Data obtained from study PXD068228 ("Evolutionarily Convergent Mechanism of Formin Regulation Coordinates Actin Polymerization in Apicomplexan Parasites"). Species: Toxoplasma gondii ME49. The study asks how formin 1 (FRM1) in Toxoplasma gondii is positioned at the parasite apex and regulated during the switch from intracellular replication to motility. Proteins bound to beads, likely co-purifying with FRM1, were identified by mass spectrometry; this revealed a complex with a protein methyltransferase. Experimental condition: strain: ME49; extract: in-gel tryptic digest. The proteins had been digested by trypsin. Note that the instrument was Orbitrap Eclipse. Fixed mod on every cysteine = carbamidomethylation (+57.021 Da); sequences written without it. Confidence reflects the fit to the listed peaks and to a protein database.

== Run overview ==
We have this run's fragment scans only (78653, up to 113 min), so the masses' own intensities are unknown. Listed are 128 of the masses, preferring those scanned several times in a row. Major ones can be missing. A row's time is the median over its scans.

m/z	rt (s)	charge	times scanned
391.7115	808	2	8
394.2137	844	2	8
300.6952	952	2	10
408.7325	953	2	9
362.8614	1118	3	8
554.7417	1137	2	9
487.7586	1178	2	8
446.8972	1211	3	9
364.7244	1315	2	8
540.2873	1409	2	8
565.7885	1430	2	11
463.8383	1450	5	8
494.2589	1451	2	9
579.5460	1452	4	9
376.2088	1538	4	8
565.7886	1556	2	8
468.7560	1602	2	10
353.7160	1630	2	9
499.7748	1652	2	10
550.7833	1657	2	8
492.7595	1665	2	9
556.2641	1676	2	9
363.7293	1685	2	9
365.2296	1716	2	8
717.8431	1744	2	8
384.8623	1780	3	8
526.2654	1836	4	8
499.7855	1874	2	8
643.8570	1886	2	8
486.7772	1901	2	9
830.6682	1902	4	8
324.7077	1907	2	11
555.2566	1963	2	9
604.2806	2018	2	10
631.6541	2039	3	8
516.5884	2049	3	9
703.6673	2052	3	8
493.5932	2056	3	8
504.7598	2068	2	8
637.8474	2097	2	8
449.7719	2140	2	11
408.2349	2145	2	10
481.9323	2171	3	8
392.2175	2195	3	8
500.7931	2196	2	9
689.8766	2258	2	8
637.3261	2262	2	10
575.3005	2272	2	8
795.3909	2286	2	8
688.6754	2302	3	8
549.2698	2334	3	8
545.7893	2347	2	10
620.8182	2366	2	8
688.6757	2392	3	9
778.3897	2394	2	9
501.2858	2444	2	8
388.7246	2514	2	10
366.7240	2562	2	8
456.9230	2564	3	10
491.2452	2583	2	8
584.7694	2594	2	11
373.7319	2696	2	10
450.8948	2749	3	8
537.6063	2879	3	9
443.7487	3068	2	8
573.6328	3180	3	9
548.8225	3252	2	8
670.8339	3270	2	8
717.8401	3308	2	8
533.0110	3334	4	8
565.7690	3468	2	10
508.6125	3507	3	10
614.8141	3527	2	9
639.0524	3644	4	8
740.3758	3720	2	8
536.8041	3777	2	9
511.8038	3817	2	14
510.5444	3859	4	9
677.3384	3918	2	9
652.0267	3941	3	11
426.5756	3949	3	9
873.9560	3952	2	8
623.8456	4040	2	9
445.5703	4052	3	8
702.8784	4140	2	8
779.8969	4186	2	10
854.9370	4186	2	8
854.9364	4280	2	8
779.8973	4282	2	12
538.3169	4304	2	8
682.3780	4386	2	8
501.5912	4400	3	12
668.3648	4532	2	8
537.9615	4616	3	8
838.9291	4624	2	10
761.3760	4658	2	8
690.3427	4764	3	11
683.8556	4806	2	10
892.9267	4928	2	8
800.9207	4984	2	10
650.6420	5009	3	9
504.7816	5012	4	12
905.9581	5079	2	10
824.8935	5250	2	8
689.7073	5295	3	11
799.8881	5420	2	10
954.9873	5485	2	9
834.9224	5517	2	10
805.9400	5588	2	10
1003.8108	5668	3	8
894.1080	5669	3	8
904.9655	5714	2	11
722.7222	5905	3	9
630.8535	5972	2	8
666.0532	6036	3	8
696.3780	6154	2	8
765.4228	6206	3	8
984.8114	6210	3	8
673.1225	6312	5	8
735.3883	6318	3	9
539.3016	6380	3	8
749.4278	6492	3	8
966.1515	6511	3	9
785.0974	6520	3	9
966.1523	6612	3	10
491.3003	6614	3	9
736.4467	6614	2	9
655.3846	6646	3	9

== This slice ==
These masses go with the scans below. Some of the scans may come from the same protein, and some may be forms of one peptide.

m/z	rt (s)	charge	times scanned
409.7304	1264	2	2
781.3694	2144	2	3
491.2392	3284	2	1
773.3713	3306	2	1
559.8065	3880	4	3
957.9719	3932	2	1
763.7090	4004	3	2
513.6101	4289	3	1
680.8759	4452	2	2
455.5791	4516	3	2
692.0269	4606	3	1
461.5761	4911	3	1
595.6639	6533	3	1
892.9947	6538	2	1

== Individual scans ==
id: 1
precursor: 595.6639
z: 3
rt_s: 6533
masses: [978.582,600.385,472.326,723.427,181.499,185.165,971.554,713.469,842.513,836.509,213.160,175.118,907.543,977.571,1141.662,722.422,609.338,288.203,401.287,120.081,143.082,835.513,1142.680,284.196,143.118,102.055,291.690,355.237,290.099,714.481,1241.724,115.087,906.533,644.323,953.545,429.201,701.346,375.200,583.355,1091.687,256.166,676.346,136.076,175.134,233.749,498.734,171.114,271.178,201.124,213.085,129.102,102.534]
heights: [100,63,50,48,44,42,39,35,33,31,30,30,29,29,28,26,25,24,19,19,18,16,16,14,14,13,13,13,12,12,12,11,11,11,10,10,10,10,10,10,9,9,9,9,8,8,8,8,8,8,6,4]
Fragment matches:
175.118,y1
288.203,y2
401.287,y3
472.326,y4
600.385,y5
713.469,y6
842.513,y7
971.554,y8
1141.662,y10
143.082,b2
644.323,b7
701.346,b8
271.178,y2-NH3
583.355,y5-NH3
953.545,y8-H2O
115.087,a2
290.099,int SSD
429.201,int GLEE
102.055,immonium E
What it could be:
1) AASSDIVGLEELQAIIR (0.99)
Source protein: Glycogen debranching enzyme (TGME49_226910, S8EXR5)

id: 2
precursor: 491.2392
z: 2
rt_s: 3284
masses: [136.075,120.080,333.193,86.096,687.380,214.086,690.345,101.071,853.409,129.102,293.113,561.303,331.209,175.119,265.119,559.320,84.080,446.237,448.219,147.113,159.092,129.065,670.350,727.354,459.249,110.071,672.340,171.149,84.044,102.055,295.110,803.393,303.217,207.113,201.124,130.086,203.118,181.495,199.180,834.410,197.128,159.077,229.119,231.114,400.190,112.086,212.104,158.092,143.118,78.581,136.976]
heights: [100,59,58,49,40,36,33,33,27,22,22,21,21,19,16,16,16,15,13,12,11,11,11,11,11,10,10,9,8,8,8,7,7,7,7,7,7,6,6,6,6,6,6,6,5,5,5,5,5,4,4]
Fragment matches:
147.113,y1
333.193,y2
448.219,y3
561.303,y4
690.345,y5
853.409,y6
129.065,b2
129.102,y1-H2O
130.086,y1-NH3
672.340,y5-H2O
101.071,a2
201.124,int LD-CO
229.119,int LD
265.119,int YE-CO
293.113,int YE
84.044,immonium E-H2O
84.080,immonium K-NH3
86.096,immonium L/I
102.055,immonium E
136.075,immonium Y
159.092,immonium W
What it could be:
1) GAYELDWK (0.99)
Source protein: Glycogen debranching enzyme (TGME49_226910, S8EXR5)
Likely co-fragmented peptide: FM(ox)QLDVGR (2+), giving y1 175.119, b2 295.110, y3 331.209, y4 446.237, y5 559.320, y6 687.380, y7 834.410

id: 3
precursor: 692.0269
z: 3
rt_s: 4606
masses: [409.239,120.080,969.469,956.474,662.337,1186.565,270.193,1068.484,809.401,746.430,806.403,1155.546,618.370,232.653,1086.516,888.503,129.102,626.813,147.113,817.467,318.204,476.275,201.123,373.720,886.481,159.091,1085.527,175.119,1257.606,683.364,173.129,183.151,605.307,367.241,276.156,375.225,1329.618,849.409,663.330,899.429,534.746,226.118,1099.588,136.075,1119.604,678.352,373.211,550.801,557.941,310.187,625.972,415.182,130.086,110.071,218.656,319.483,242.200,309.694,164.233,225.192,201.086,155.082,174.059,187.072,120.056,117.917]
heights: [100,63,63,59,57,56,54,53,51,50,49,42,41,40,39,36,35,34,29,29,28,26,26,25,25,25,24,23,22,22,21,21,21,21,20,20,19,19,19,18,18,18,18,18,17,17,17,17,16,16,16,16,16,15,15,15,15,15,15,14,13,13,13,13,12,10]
Fragment matches:
147.113,y1
276.156,y2
375.225,y3
476.275,y4
605.307,y5
662.337,y6
809.401,y7
956.474,y8
1085.527,y9
1186.565,y10
1257.606,y11
270.193,b2
367.241,b3
232.653,b4(2+)
618.370,b6
309.694,b6(2+)
746.430,b7
373.720,b7(2+)
817.467,b8
409.239,b8(2+)
888.503,b9
129.102,y1-H2O
130.086,y1-NH3
1068.484,y9-NH3
534.746,y9-NH3(2+)
175.119,b3-H2O(2+)
550.801,b11-H2O(2+)
242.200,a2
155.082,int PG
173.129,int TV-CO
187.072,int GE
201.123,int TV
120.080,immonium F
What it could be:
1) RLPPPGQAATEFFGETVEK (0.99)
Source protein: Glycogen debranching enzyme (TGME49_226910, S8EXR5)

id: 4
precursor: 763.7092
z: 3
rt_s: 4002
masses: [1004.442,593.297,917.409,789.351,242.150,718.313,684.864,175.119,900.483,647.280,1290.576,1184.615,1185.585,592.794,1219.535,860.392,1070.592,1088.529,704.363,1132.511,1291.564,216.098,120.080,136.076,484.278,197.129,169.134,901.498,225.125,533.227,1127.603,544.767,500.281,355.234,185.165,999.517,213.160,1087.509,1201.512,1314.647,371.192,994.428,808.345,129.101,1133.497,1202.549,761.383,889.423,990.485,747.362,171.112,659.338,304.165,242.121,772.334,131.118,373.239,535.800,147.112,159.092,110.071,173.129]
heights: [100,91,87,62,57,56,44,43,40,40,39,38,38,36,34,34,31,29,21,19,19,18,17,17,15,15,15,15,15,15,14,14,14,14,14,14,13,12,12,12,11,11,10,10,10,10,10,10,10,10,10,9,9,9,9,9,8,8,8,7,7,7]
Fragment matches:
175.119,y1
533.227,y4
647.280,y5
718.313,y6
789.351,y7
860.392,y8
917.409,y9
1004.442,y10
1132.511,y11
1219.535,y12
1290.576,y13
1088.529,y21(2+)
242.150,b2
355.234,b3
484.278,b4
704.363,b6
900.483,b8
1070.592,b10
772.334,y7-NH3
1201.512,y12-H2O
225.125,b2-NH3
169.134,int PV-CO
171.112,int VA
197.129,int PV
216.098,int SQ
371.192,int QLE
136.076,immonium Y
What it could be:
1) IQLEYGPVVASQSGAAANNEDR (0.99)
Source protein: Glycogen debranching enzyme (TGME49_226910, S8EXR5)

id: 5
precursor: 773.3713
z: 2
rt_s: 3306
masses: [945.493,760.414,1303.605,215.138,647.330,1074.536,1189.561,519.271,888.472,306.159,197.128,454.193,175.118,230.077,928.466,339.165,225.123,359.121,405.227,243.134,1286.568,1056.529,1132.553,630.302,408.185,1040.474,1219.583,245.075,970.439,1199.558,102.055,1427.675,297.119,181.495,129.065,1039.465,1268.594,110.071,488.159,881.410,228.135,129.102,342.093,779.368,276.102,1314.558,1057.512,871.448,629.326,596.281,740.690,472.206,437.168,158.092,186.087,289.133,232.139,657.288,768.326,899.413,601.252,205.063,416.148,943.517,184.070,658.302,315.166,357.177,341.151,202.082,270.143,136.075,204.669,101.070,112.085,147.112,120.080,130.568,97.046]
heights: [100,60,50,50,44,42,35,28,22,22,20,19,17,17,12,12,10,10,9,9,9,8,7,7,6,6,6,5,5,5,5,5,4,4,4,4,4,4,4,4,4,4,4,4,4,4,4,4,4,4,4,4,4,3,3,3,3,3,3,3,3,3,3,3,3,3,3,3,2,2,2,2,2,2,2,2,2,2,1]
Fragment matches:
175.118,y1
306.159,y2
405.227,y3
519.271,y4
647.330,y5
760.414,y6
888.472,y7
945.493,y8
1074.536,y9
1189.561,y10
1303.605,y11
243.134,b2
357.177,b3
472.206,b4
601.252,b5
899.413,b8
158.092,y1-NH3
289.133,y2-NH3
630.302,y5-NH3
871.448,y7-NH3
928.466,y8-NH3
1056.529,y9-H2O
1057.512,y9-NH3
1286.568,y11-NH3
225.123,b2-H2O
339.165,b3-H2O
454.193,b4-H2O
102.055,a1
215.138,a2
186.087,int GQ
202.082,int ND-CO
228.135,int IN
230.077,int ND
245.075,int DE
359.121,int NDE
101.070,immonium Q
112.085,immonium R-NH3
What it could be:
1) EINDEGQLQNVMR (0.99)
Source protein: Glycogen debranching enzyme (TGME49_226910, S8EXR5)

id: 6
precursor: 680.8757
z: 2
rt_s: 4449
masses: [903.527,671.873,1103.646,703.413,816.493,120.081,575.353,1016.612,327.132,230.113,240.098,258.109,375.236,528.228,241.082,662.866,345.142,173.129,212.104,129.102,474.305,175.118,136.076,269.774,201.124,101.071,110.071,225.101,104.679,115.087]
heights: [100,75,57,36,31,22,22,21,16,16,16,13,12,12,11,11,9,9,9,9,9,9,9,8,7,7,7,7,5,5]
Fragment matches:
175.118,y1
375.236,y3
474.305,y4
575.353,y5
703.413,y6
816.493,y7
903.527,y8
1016.612,y9
1103.646,y10
258.109,b2
345.142,b3
240.098,b2-H2O
241.082,b2-NH3
327.132,b3-H2O
528.228,b5-NH3
101.071,a1
230.113,a2
671.873,precursor-H2O(2+)
173.129,int SI-CO
201.124,int SI
What it could be:
1) QESISLQTVLSR (0.99)
Source protein: Glycogen debranching enzyme (TGME49_226910, S8EXR5)

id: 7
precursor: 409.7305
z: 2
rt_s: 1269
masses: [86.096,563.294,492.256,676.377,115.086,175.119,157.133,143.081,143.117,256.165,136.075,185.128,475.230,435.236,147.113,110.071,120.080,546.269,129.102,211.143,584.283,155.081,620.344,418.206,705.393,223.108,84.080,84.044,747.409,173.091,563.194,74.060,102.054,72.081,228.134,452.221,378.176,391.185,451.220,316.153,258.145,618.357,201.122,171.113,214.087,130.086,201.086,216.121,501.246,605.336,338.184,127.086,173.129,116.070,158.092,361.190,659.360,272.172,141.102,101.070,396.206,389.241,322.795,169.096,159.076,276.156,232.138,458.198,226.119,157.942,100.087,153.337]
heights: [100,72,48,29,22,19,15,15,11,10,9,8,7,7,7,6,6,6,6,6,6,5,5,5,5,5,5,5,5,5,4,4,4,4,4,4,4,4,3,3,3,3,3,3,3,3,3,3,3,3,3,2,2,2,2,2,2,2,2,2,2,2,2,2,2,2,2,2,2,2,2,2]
Fragment matches:
175.119,y1
338.184,y2
435.236,y3
492.256,y4
563.294,y5
676.377,y6
747.409,y7
143.081,b2
256.165,b3
158.092,y1-NH3
418.206,y3-NH3
475.230,y4-NH3
546.269,y5-NH3
115.086,a2
127.086,int GP-CO
155.081,int GP
157.133,int AL-CO
185.128,int AL
226.119,int AGP
86.096,immonium L/I
136.075,immonium Y
What it could be:
1) AALAGPYR (0.99)
Source protein: Glycogen debranching enzyme (TGME49_226910, S8EXR5)

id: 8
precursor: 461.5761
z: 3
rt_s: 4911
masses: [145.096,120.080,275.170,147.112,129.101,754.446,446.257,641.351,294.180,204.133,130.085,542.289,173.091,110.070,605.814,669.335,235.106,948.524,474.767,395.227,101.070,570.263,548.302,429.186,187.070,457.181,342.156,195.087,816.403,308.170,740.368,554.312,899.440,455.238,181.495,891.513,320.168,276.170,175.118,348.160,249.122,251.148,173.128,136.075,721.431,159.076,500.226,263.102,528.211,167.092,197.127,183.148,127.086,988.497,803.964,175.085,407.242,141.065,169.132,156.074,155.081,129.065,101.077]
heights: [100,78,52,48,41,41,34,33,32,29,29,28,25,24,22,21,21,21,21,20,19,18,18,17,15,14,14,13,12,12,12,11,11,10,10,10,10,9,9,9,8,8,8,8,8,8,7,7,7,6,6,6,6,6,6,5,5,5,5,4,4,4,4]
Fragment matches:
147.112,y1
294.180,y2
395.227,y3
542.289,y4
754.446,y6
891.513,y7
446.257,y7(2+)
948.524,y8
474.767,y8(2+)
548.302,y9(2+)
605.814,y10(2+)
173.091,b2
129.101,y1-H2O
130.085,y1-NH3
276.170,y2-H2O
155.081,b2-H2O
145.096,a2
159.076,int AD-CO
167.092,int GH-CO
187.070,int AD
195.087,int GH
235.106,int DF-CO
249.122,int FT
251.148,int HL
263.102,int DF
308.170,int GHL
342.156,int FGH
455.238,int FGHL
457.181,int DFGH
110.070,immonium H
120.080,immonium F
What it could be:
1) TADFGHLVFTFK (0.99)
Source protein: Glycogen debranching enzyme (TGME49_226910, S8EXR5)

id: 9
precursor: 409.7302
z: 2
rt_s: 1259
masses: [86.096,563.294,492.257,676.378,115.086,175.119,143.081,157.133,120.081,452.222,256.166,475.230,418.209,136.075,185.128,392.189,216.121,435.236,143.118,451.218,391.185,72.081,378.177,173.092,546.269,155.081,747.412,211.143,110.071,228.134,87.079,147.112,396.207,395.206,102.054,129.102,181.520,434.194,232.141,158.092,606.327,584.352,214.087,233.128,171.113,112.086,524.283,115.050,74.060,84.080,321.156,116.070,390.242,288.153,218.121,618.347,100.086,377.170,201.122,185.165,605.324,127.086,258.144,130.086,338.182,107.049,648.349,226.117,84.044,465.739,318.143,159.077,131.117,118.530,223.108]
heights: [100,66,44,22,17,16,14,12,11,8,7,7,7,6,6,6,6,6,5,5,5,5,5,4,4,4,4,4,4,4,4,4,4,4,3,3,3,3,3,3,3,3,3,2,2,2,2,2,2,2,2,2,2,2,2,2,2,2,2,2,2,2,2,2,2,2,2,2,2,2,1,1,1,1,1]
Same precursor as scan 7 and at about the same time. Recurring here: scan 7's b3, y1, y2, y3, y4, y5, y6 and y7.
Fragment matches:
175.119,y1
338.182,y2
435.236,y3
492.257,y4
563.294,y5
676.378,y6
747.412,y7
143.081,b2
256.166,b3
158.092,y1-NH3
321.156,y2-NH3
418.209,y3-NH3
475.230,y4-NH3
546.269,y5-NH3
115.086,a2
127.086,int GP-CO
155.081,int GP
157.133,int AL-CO
185.128,int AL
226.117,int AGP
318.143,int GPY
86.096,immonium L/I
112.086,immonium R-NH3
136.075,immonium Y
What it could be:
1) AALAGPYR (0.99)
Source protein: Glycogen debranching enzyme (TGME49_226910, S8EXR5)

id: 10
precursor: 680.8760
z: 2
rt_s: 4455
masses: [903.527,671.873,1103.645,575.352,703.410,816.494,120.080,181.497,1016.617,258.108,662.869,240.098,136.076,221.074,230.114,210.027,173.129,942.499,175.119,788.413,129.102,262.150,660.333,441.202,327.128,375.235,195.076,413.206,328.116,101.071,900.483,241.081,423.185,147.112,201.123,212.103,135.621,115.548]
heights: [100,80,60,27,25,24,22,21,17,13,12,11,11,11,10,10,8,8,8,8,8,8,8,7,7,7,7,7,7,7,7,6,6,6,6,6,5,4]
The same precursor as scan 6 and at about the same time. Recurring here: that scan's y1, y3, y5, y6, y7, y8, y9 and y10.
Fragment matches:
175.119,y1
262.150,y2
375.235,y3
575.352,y5
703.410,y6
816.494,y7
903.527,y8
1016.617,y9
1103.645,y10
258.108,b2
240.098,b2-H2O
241.081,b2-NH3
327.128,b3-H2O
328.116,b3-NH3
441.202,b4-NH3
101.071,a1
230.114,a2
671.873,precursor-H2O(2+)
173.129,int SI-CO
201.123,int SI
What it could be:
1) QESISLQTVLSR (0.99)
Source protein: Glycogen debranching enzyme (TGME49_226910, S8EXR5)

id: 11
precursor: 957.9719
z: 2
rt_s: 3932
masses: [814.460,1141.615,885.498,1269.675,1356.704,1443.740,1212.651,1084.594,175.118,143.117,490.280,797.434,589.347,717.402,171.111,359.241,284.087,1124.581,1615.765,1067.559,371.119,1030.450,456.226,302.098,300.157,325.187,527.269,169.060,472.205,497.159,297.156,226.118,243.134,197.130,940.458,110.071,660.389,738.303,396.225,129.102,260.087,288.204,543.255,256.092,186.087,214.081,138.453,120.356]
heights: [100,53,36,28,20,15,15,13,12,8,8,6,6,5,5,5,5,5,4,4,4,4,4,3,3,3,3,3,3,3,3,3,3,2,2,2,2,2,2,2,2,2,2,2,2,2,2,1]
Fragment matches:
175.118,y1
288.204,y2
359.241,y3
490.280,y4
589.347,y5
660.389,y6
717.402,y7
814.460,y8
885.498,y9
1084.594,y11
1141.615,y12
1212.651,y13
1269.675,y14
1356.704,y15
1443.740,y16
171.111,b2
300.157,b3
472.205,b5
1030.450,b12
797.434,y8-NH3
1067.559,y11-NH3
1124.581,y12-NH3
143.117,a2
186.087,int GQ
226.118,int APG
243.134,int LE
260.087,int GDS
284.087,int EGD-H2O
297.156,int AAPG
302.098,int EGD
325.187,int PGAV
456.226,int PGAVM
527.269,int PGAVMA
What it could be:
1) GLEGDSSGAGQAAPGAVMALR (0.99)
Source protein: Glycogen debranching enzyme (TGME49_226910, S8EXR5)

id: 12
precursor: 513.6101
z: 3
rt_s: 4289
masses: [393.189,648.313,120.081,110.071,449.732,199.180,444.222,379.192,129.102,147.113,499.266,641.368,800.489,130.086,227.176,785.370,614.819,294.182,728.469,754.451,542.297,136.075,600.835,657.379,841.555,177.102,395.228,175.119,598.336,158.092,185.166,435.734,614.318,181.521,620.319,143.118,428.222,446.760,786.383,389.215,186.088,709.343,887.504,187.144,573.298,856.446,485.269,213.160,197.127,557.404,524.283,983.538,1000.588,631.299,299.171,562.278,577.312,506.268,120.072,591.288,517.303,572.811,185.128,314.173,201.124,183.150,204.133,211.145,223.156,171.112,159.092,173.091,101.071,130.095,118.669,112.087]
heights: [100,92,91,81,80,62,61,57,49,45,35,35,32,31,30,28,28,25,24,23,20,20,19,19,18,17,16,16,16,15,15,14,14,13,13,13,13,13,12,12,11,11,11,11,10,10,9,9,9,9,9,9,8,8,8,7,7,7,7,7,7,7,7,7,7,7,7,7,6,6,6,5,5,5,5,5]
Compared with scan 8, the neutral mass is about 156.10 Da heavier. The peaks in common include that scan's y1, y2, y3, y4 and y6.
Fragment matches:
147.113,y1
294.182,y2
395.228,y3
542.297,y4
641.368,y5
754.451,y6
444.222,b4
591.288,b5
648.313,b6
785.370,b7
393.189,b7(2+)
449.732,b8(2+)
499.266,b9(2+)
129.102,y1-H2O
130.086,y1-NH3
524.283,y4-H2O
614.318,b11-H2O(2+)
614.819,b11-NH3(2+)
620.319,a6
173.091,int TA
185.166,int LV-CO
213.160,int LV
110.071,immonium H
112.087,immonium R-NH3
120.081,immonium F
What it could be:
1) RTADFGHLVFTFK (0.99)
Source protein: Glycogen debranching enzyme (TGME49_226910, S8EXR5)

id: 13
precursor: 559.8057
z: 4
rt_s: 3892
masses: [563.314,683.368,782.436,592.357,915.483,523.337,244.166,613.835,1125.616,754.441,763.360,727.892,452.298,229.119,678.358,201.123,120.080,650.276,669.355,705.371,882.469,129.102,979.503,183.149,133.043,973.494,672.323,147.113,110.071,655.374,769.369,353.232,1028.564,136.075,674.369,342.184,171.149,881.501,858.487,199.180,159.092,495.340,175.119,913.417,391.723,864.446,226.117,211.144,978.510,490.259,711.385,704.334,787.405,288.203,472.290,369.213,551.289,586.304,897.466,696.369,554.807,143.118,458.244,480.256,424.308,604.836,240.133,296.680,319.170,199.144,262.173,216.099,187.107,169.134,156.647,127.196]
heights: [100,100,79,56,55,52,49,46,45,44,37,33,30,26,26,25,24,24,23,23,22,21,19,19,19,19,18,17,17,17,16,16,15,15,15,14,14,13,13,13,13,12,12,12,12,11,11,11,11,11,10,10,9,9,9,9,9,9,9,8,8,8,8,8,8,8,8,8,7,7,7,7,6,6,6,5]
Fragment matches:
147.113,y1
244.166,y2
915.483,y8
458.244,y8(2+)
1028.564,y9
1125.616,y10
563.314,y10(2+)
613.835,y11(2+)
678.358,y12(2+)
727.892,y13(2+)
353.232,b3
452.298,b4
523.337,b5
262.173,b5(2+)
683.368,b6
342.184,b6(2+)
782.436,b7
391.723,b7(2+)
881.501,b8
604.836,b11(2+)
129.102,y1-H2O
897.466,y8-H2O
554.807,y10-NH3(2+)
669.355,y12-H2O(2+)
495.340,a5
655.374,a6
754.441,a7
171.149,int VV-CO
183.149,int PL-CO
199.144,int VV
201.123,int VE-CO
211.144,int PL
229.119,int VE
369.213,int TPLG
133.043,immonium C(cam)
What it could be:
1) RPVVACVVETPLGEEDKLPK (0.99)
Source protein: Glycogen debranching enzyme (TGME49_226910, S8EXR5)

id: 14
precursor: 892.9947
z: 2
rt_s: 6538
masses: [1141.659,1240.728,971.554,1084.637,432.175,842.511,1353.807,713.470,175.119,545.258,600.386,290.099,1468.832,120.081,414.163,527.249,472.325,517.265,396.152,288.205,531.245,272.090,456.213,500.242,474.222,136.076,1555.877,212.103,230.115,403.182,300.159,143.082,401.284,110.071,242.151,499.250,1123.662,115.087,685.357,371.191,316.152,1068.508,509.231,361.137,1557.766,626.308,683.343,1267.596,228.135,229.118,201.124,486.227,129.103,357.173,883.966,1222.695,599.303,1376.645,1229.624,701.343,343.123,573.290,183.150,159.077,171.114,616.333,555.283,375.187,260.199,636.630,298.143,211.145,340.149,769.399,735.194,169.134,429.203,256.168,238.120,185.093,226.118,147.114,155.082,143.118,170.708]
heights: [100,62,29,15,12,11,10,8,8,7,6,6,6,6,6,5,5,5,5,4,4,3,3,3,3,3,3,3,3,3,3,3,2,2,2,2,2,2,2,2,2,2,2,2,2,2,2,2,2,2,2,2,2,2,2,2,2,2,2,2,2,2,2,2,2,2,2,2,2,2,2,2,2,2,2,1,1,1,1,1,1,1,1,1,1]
Same neutral mass as scan 1, in a different charge state and at about the same time. The peaks in common include scan 1's y2, y3, y4, y5, y6, y7, y8 and y10.
Fragment matches:
175.119,y1
288.205,y2
401.284,y3
472.325,y4
600.386,y5
713.470,y6
842.511,y7
971.554,y8
1084.637,y9
1141.659,y10
1240.728,y11
1353.807,y12
1468.832,y13
1555.877,y14
143.082,b2
230.115,b3
432.175,b5
545.258,b6
701.343,b8
1123.662,y10-H2O
212.103,b3-H2O
414.163,b5-H2O
527.249,b6-H2O
626.308,b7-H2O
683.343,b8-H2O
115.087,a2
517.265,a6
143.118,int GL-CO
159.077,int AS
171.114,int GL
201.124,int DI-CO
229.118,int DI
242.151,int LQ
272.090,int SSD-H2O
290.099,int SSD
300.159,int GLE
316.152,int SDI
361.137,int ASSD
371.191,int ELQ
403.182,int SSDI
What it could be:
1) AASSDIVGLEELQAIIR (0.99)
Source protein: Glycogen debranching enzyme (TGME49_226910, S8EXR5)

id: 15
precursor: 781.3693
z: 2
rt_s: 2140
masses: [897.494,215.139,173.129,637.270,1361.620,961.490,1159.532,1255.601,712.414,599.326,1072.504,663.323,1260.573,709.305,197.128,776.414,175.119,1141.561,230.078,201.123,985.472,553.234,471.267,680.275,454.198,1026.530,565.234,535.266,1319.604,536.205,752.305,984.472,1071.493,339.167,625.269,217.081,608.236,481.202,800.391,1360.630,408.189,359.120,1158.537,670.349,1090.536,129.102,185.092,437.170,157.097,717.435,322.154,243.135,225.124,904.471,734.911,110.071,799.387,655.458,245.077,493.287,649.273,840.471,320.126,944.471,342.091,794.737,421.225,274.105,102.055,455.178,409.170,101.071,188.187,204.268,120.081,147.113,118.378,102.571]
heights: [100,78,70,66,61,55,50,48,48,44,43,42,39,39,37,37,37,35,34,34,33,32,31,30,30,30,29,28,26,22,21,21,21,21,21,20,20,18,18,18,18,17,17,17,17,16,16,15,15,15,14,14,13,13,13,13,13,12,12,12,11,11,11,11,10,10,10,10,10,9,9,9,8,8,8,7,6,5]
Relative to scan 5, the neutral mass is about 16.00 Da heavier. Recurring here: scan 5's b2 and y1. Moved by the same mass: that scan's y2 to 322.154, y3 to 421.225, y4 to 535.266, y5 to 663.323, y6 to 776.414.
Fragment matches:
175.119,y1
322.154,y2
421.225,y3
535.266,y4
663.323,y5
776.414,y6
904.471,y7
961.490,y8
1090.536,y9
1319.604,y11
243.135,b2
471.267,y4-CH4SO
599.326,y5-CH4SO
712.414,y6-CH4SO
840.471,y7-CH4SO
897.494,y8-CH4SO
944.471,y8-NH3
1026.530,y9-CH4SO
1141.561,y10-CH4SO
1255.601,y11-CH4SO
225.124,b2-H2O
339.167,b3-H2O
454.198,b4-H2O
455.178,b4-NH3
102.055,a1
215.139,a2
359.120,int NDE
101.071,immonium Q
What it could be:
1) EINDEGQLQNVM(ox)R (0.99)
Source protein: Glycogen debranching enzyme (TGME49_226910, S8EXR5)

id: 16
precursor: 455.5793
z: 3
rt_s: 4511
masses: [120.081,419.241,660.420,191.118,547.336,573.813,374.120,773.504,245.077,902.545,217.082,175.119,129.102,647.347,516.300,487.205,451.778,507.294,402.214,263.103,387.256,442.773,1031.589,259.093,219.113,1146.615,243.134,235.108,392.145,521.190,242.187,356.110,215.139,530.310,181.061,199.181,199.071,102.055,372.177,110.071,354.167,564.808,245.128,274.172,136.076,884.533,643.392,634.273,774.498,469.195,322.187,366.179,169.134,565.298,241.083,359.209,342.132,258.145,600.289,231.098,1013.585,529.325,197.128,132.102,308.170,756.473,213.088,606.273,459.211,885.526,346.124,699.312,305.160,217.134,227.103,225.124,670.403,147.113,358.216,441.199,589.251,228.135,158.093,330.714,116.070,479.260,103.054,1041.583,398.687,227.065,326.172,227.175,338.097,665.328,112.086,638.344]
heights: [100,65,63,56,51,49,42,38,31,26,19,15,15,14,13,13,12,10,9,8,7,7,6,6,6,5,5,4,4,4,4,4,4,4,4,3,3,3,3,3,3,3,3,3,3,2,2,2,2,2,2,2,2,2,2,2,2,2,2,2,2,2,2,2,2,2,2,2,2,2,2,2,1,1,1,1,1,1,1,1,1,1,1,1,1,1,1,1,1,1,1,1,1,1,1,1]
Fragment matches:
175.119,y1
322.187,y2
419.241,y3
547.336,y4
274.172,y4(2+)
660.420,y5
330.714,y5(2+)
773.504,y6
387.256,y6(2+)
902.545,y7
451.778,y7(2+)
1031.589,y8
516.300,y8(2+)
1146.615,y9
573.813,y9(2+)
647.347,y10(2+)
219.113,b2
158.093,y1-NH3
305.160,y2-NH3
402.214,y3-NH3
529.325,y4-H2O
530.310,y4-NH3
643.392,y5-NH3
756.473,y6-NH3
884.533,y7-H2O
885.526,y7-NH3
442.773,y7-H2O(2+)
1013.585,y8-H2O
507.294,y8-H2O(2+)
564.808,y9-H2O(2+)
565.298,y9-NH3(2+)
638.344,y10-H2O(2+)
191.118,a2
199.181,int LL-CO
215.139,int EL-CO
217.082,int DE-CO
217.134,int PF-CO
225.124,int EL-H2O
227.065,int DE-H2O
227.175,int LL
231.098,int EE-CO
235.108,int FD-CO
241.083,int EE-H2O
242.187,int LK
243.134,int EL
245.077,int DE
245.128,int PF
259.093,int EE
263.103,int FD
354.167,int EEL-H2O
356.110,int DEE-H2O
372.177,int EEL
374.120,int DEE
392.145,int FDE
487.205,int DEEL
521.190,int FDEE
102.055,immonium E
112.086,immonium R-NH3
120.081,immonium F
What it could be:
1) AFDEELLKPFR (0.99)
Source protein: Glycogen debranching enzyme (TGME49_226910, S8EXR5)

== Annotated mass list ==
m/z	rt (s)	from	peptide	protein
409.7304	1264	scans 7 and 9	AALAGPYR	Glycogen debranching enzyme (S8EXR5)
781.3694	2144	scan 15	EINDEGQLQNVM(ox)R	Glycogen debranching enzyme (S8EXR5)
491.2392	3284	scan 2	GAYELDWK	Glycogen debranching enzyme (S8EXR5)
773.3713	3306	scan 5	EINDEGQLQNVMR	Glycogen debranching enzyme (S8EXR5)
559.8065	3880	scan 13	RPVVACVVETPLGEEDKLPK	Glycogen debranching enzyme (S8EXR5)
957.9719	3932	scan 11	GLEGDSSGAGQAAPGAVMALR	Glycogen debranching enzyme (S8EXR5)
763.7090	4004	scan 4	IQLEYGPVVASQSGAAANNEDR	Glycogen debranching enzyme (S8EXR5)
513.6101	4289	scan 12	RTADFGHLVFTFK	Glycogen debranching enzyme (S8EXR5)
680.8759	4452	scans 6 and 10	QESISLQTVLSR	Glycogen debranching enzyme (S8EXR5)
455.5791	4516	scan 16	AFDEELLKPFR	Glycogen debranching enzyme (S8EXR5)
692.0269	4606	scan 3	RLPPPGQAATEFFGETVEK	Glycogen debranching enzyme (S8EXR5)
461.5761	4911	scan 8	TADFGHLVFTFK	Glycogen debranching enzyme (S8EXR5)
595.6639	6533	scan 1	AASSDIVGLEELQAIIR	Glycogen debranching enzyme (S8EXR5)
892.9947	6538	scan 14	AASSDIVGLEELQAIIR	Glycogen debranching enzyme (S8EXR5)

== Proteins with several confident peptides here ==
- Scans 1, 2, 3, 4, 5, 6, 7, 8, 9, 10, 11, 12, 13, 14, 15 and 16: 12 peptides of Glycogen debranching enzyme (TGME49_226910, S8EXR5). These scans cover residues 10-28, 68-130, 164-175, 236-256, 258-274, 318-325 and 347-370 of its 1882 residues.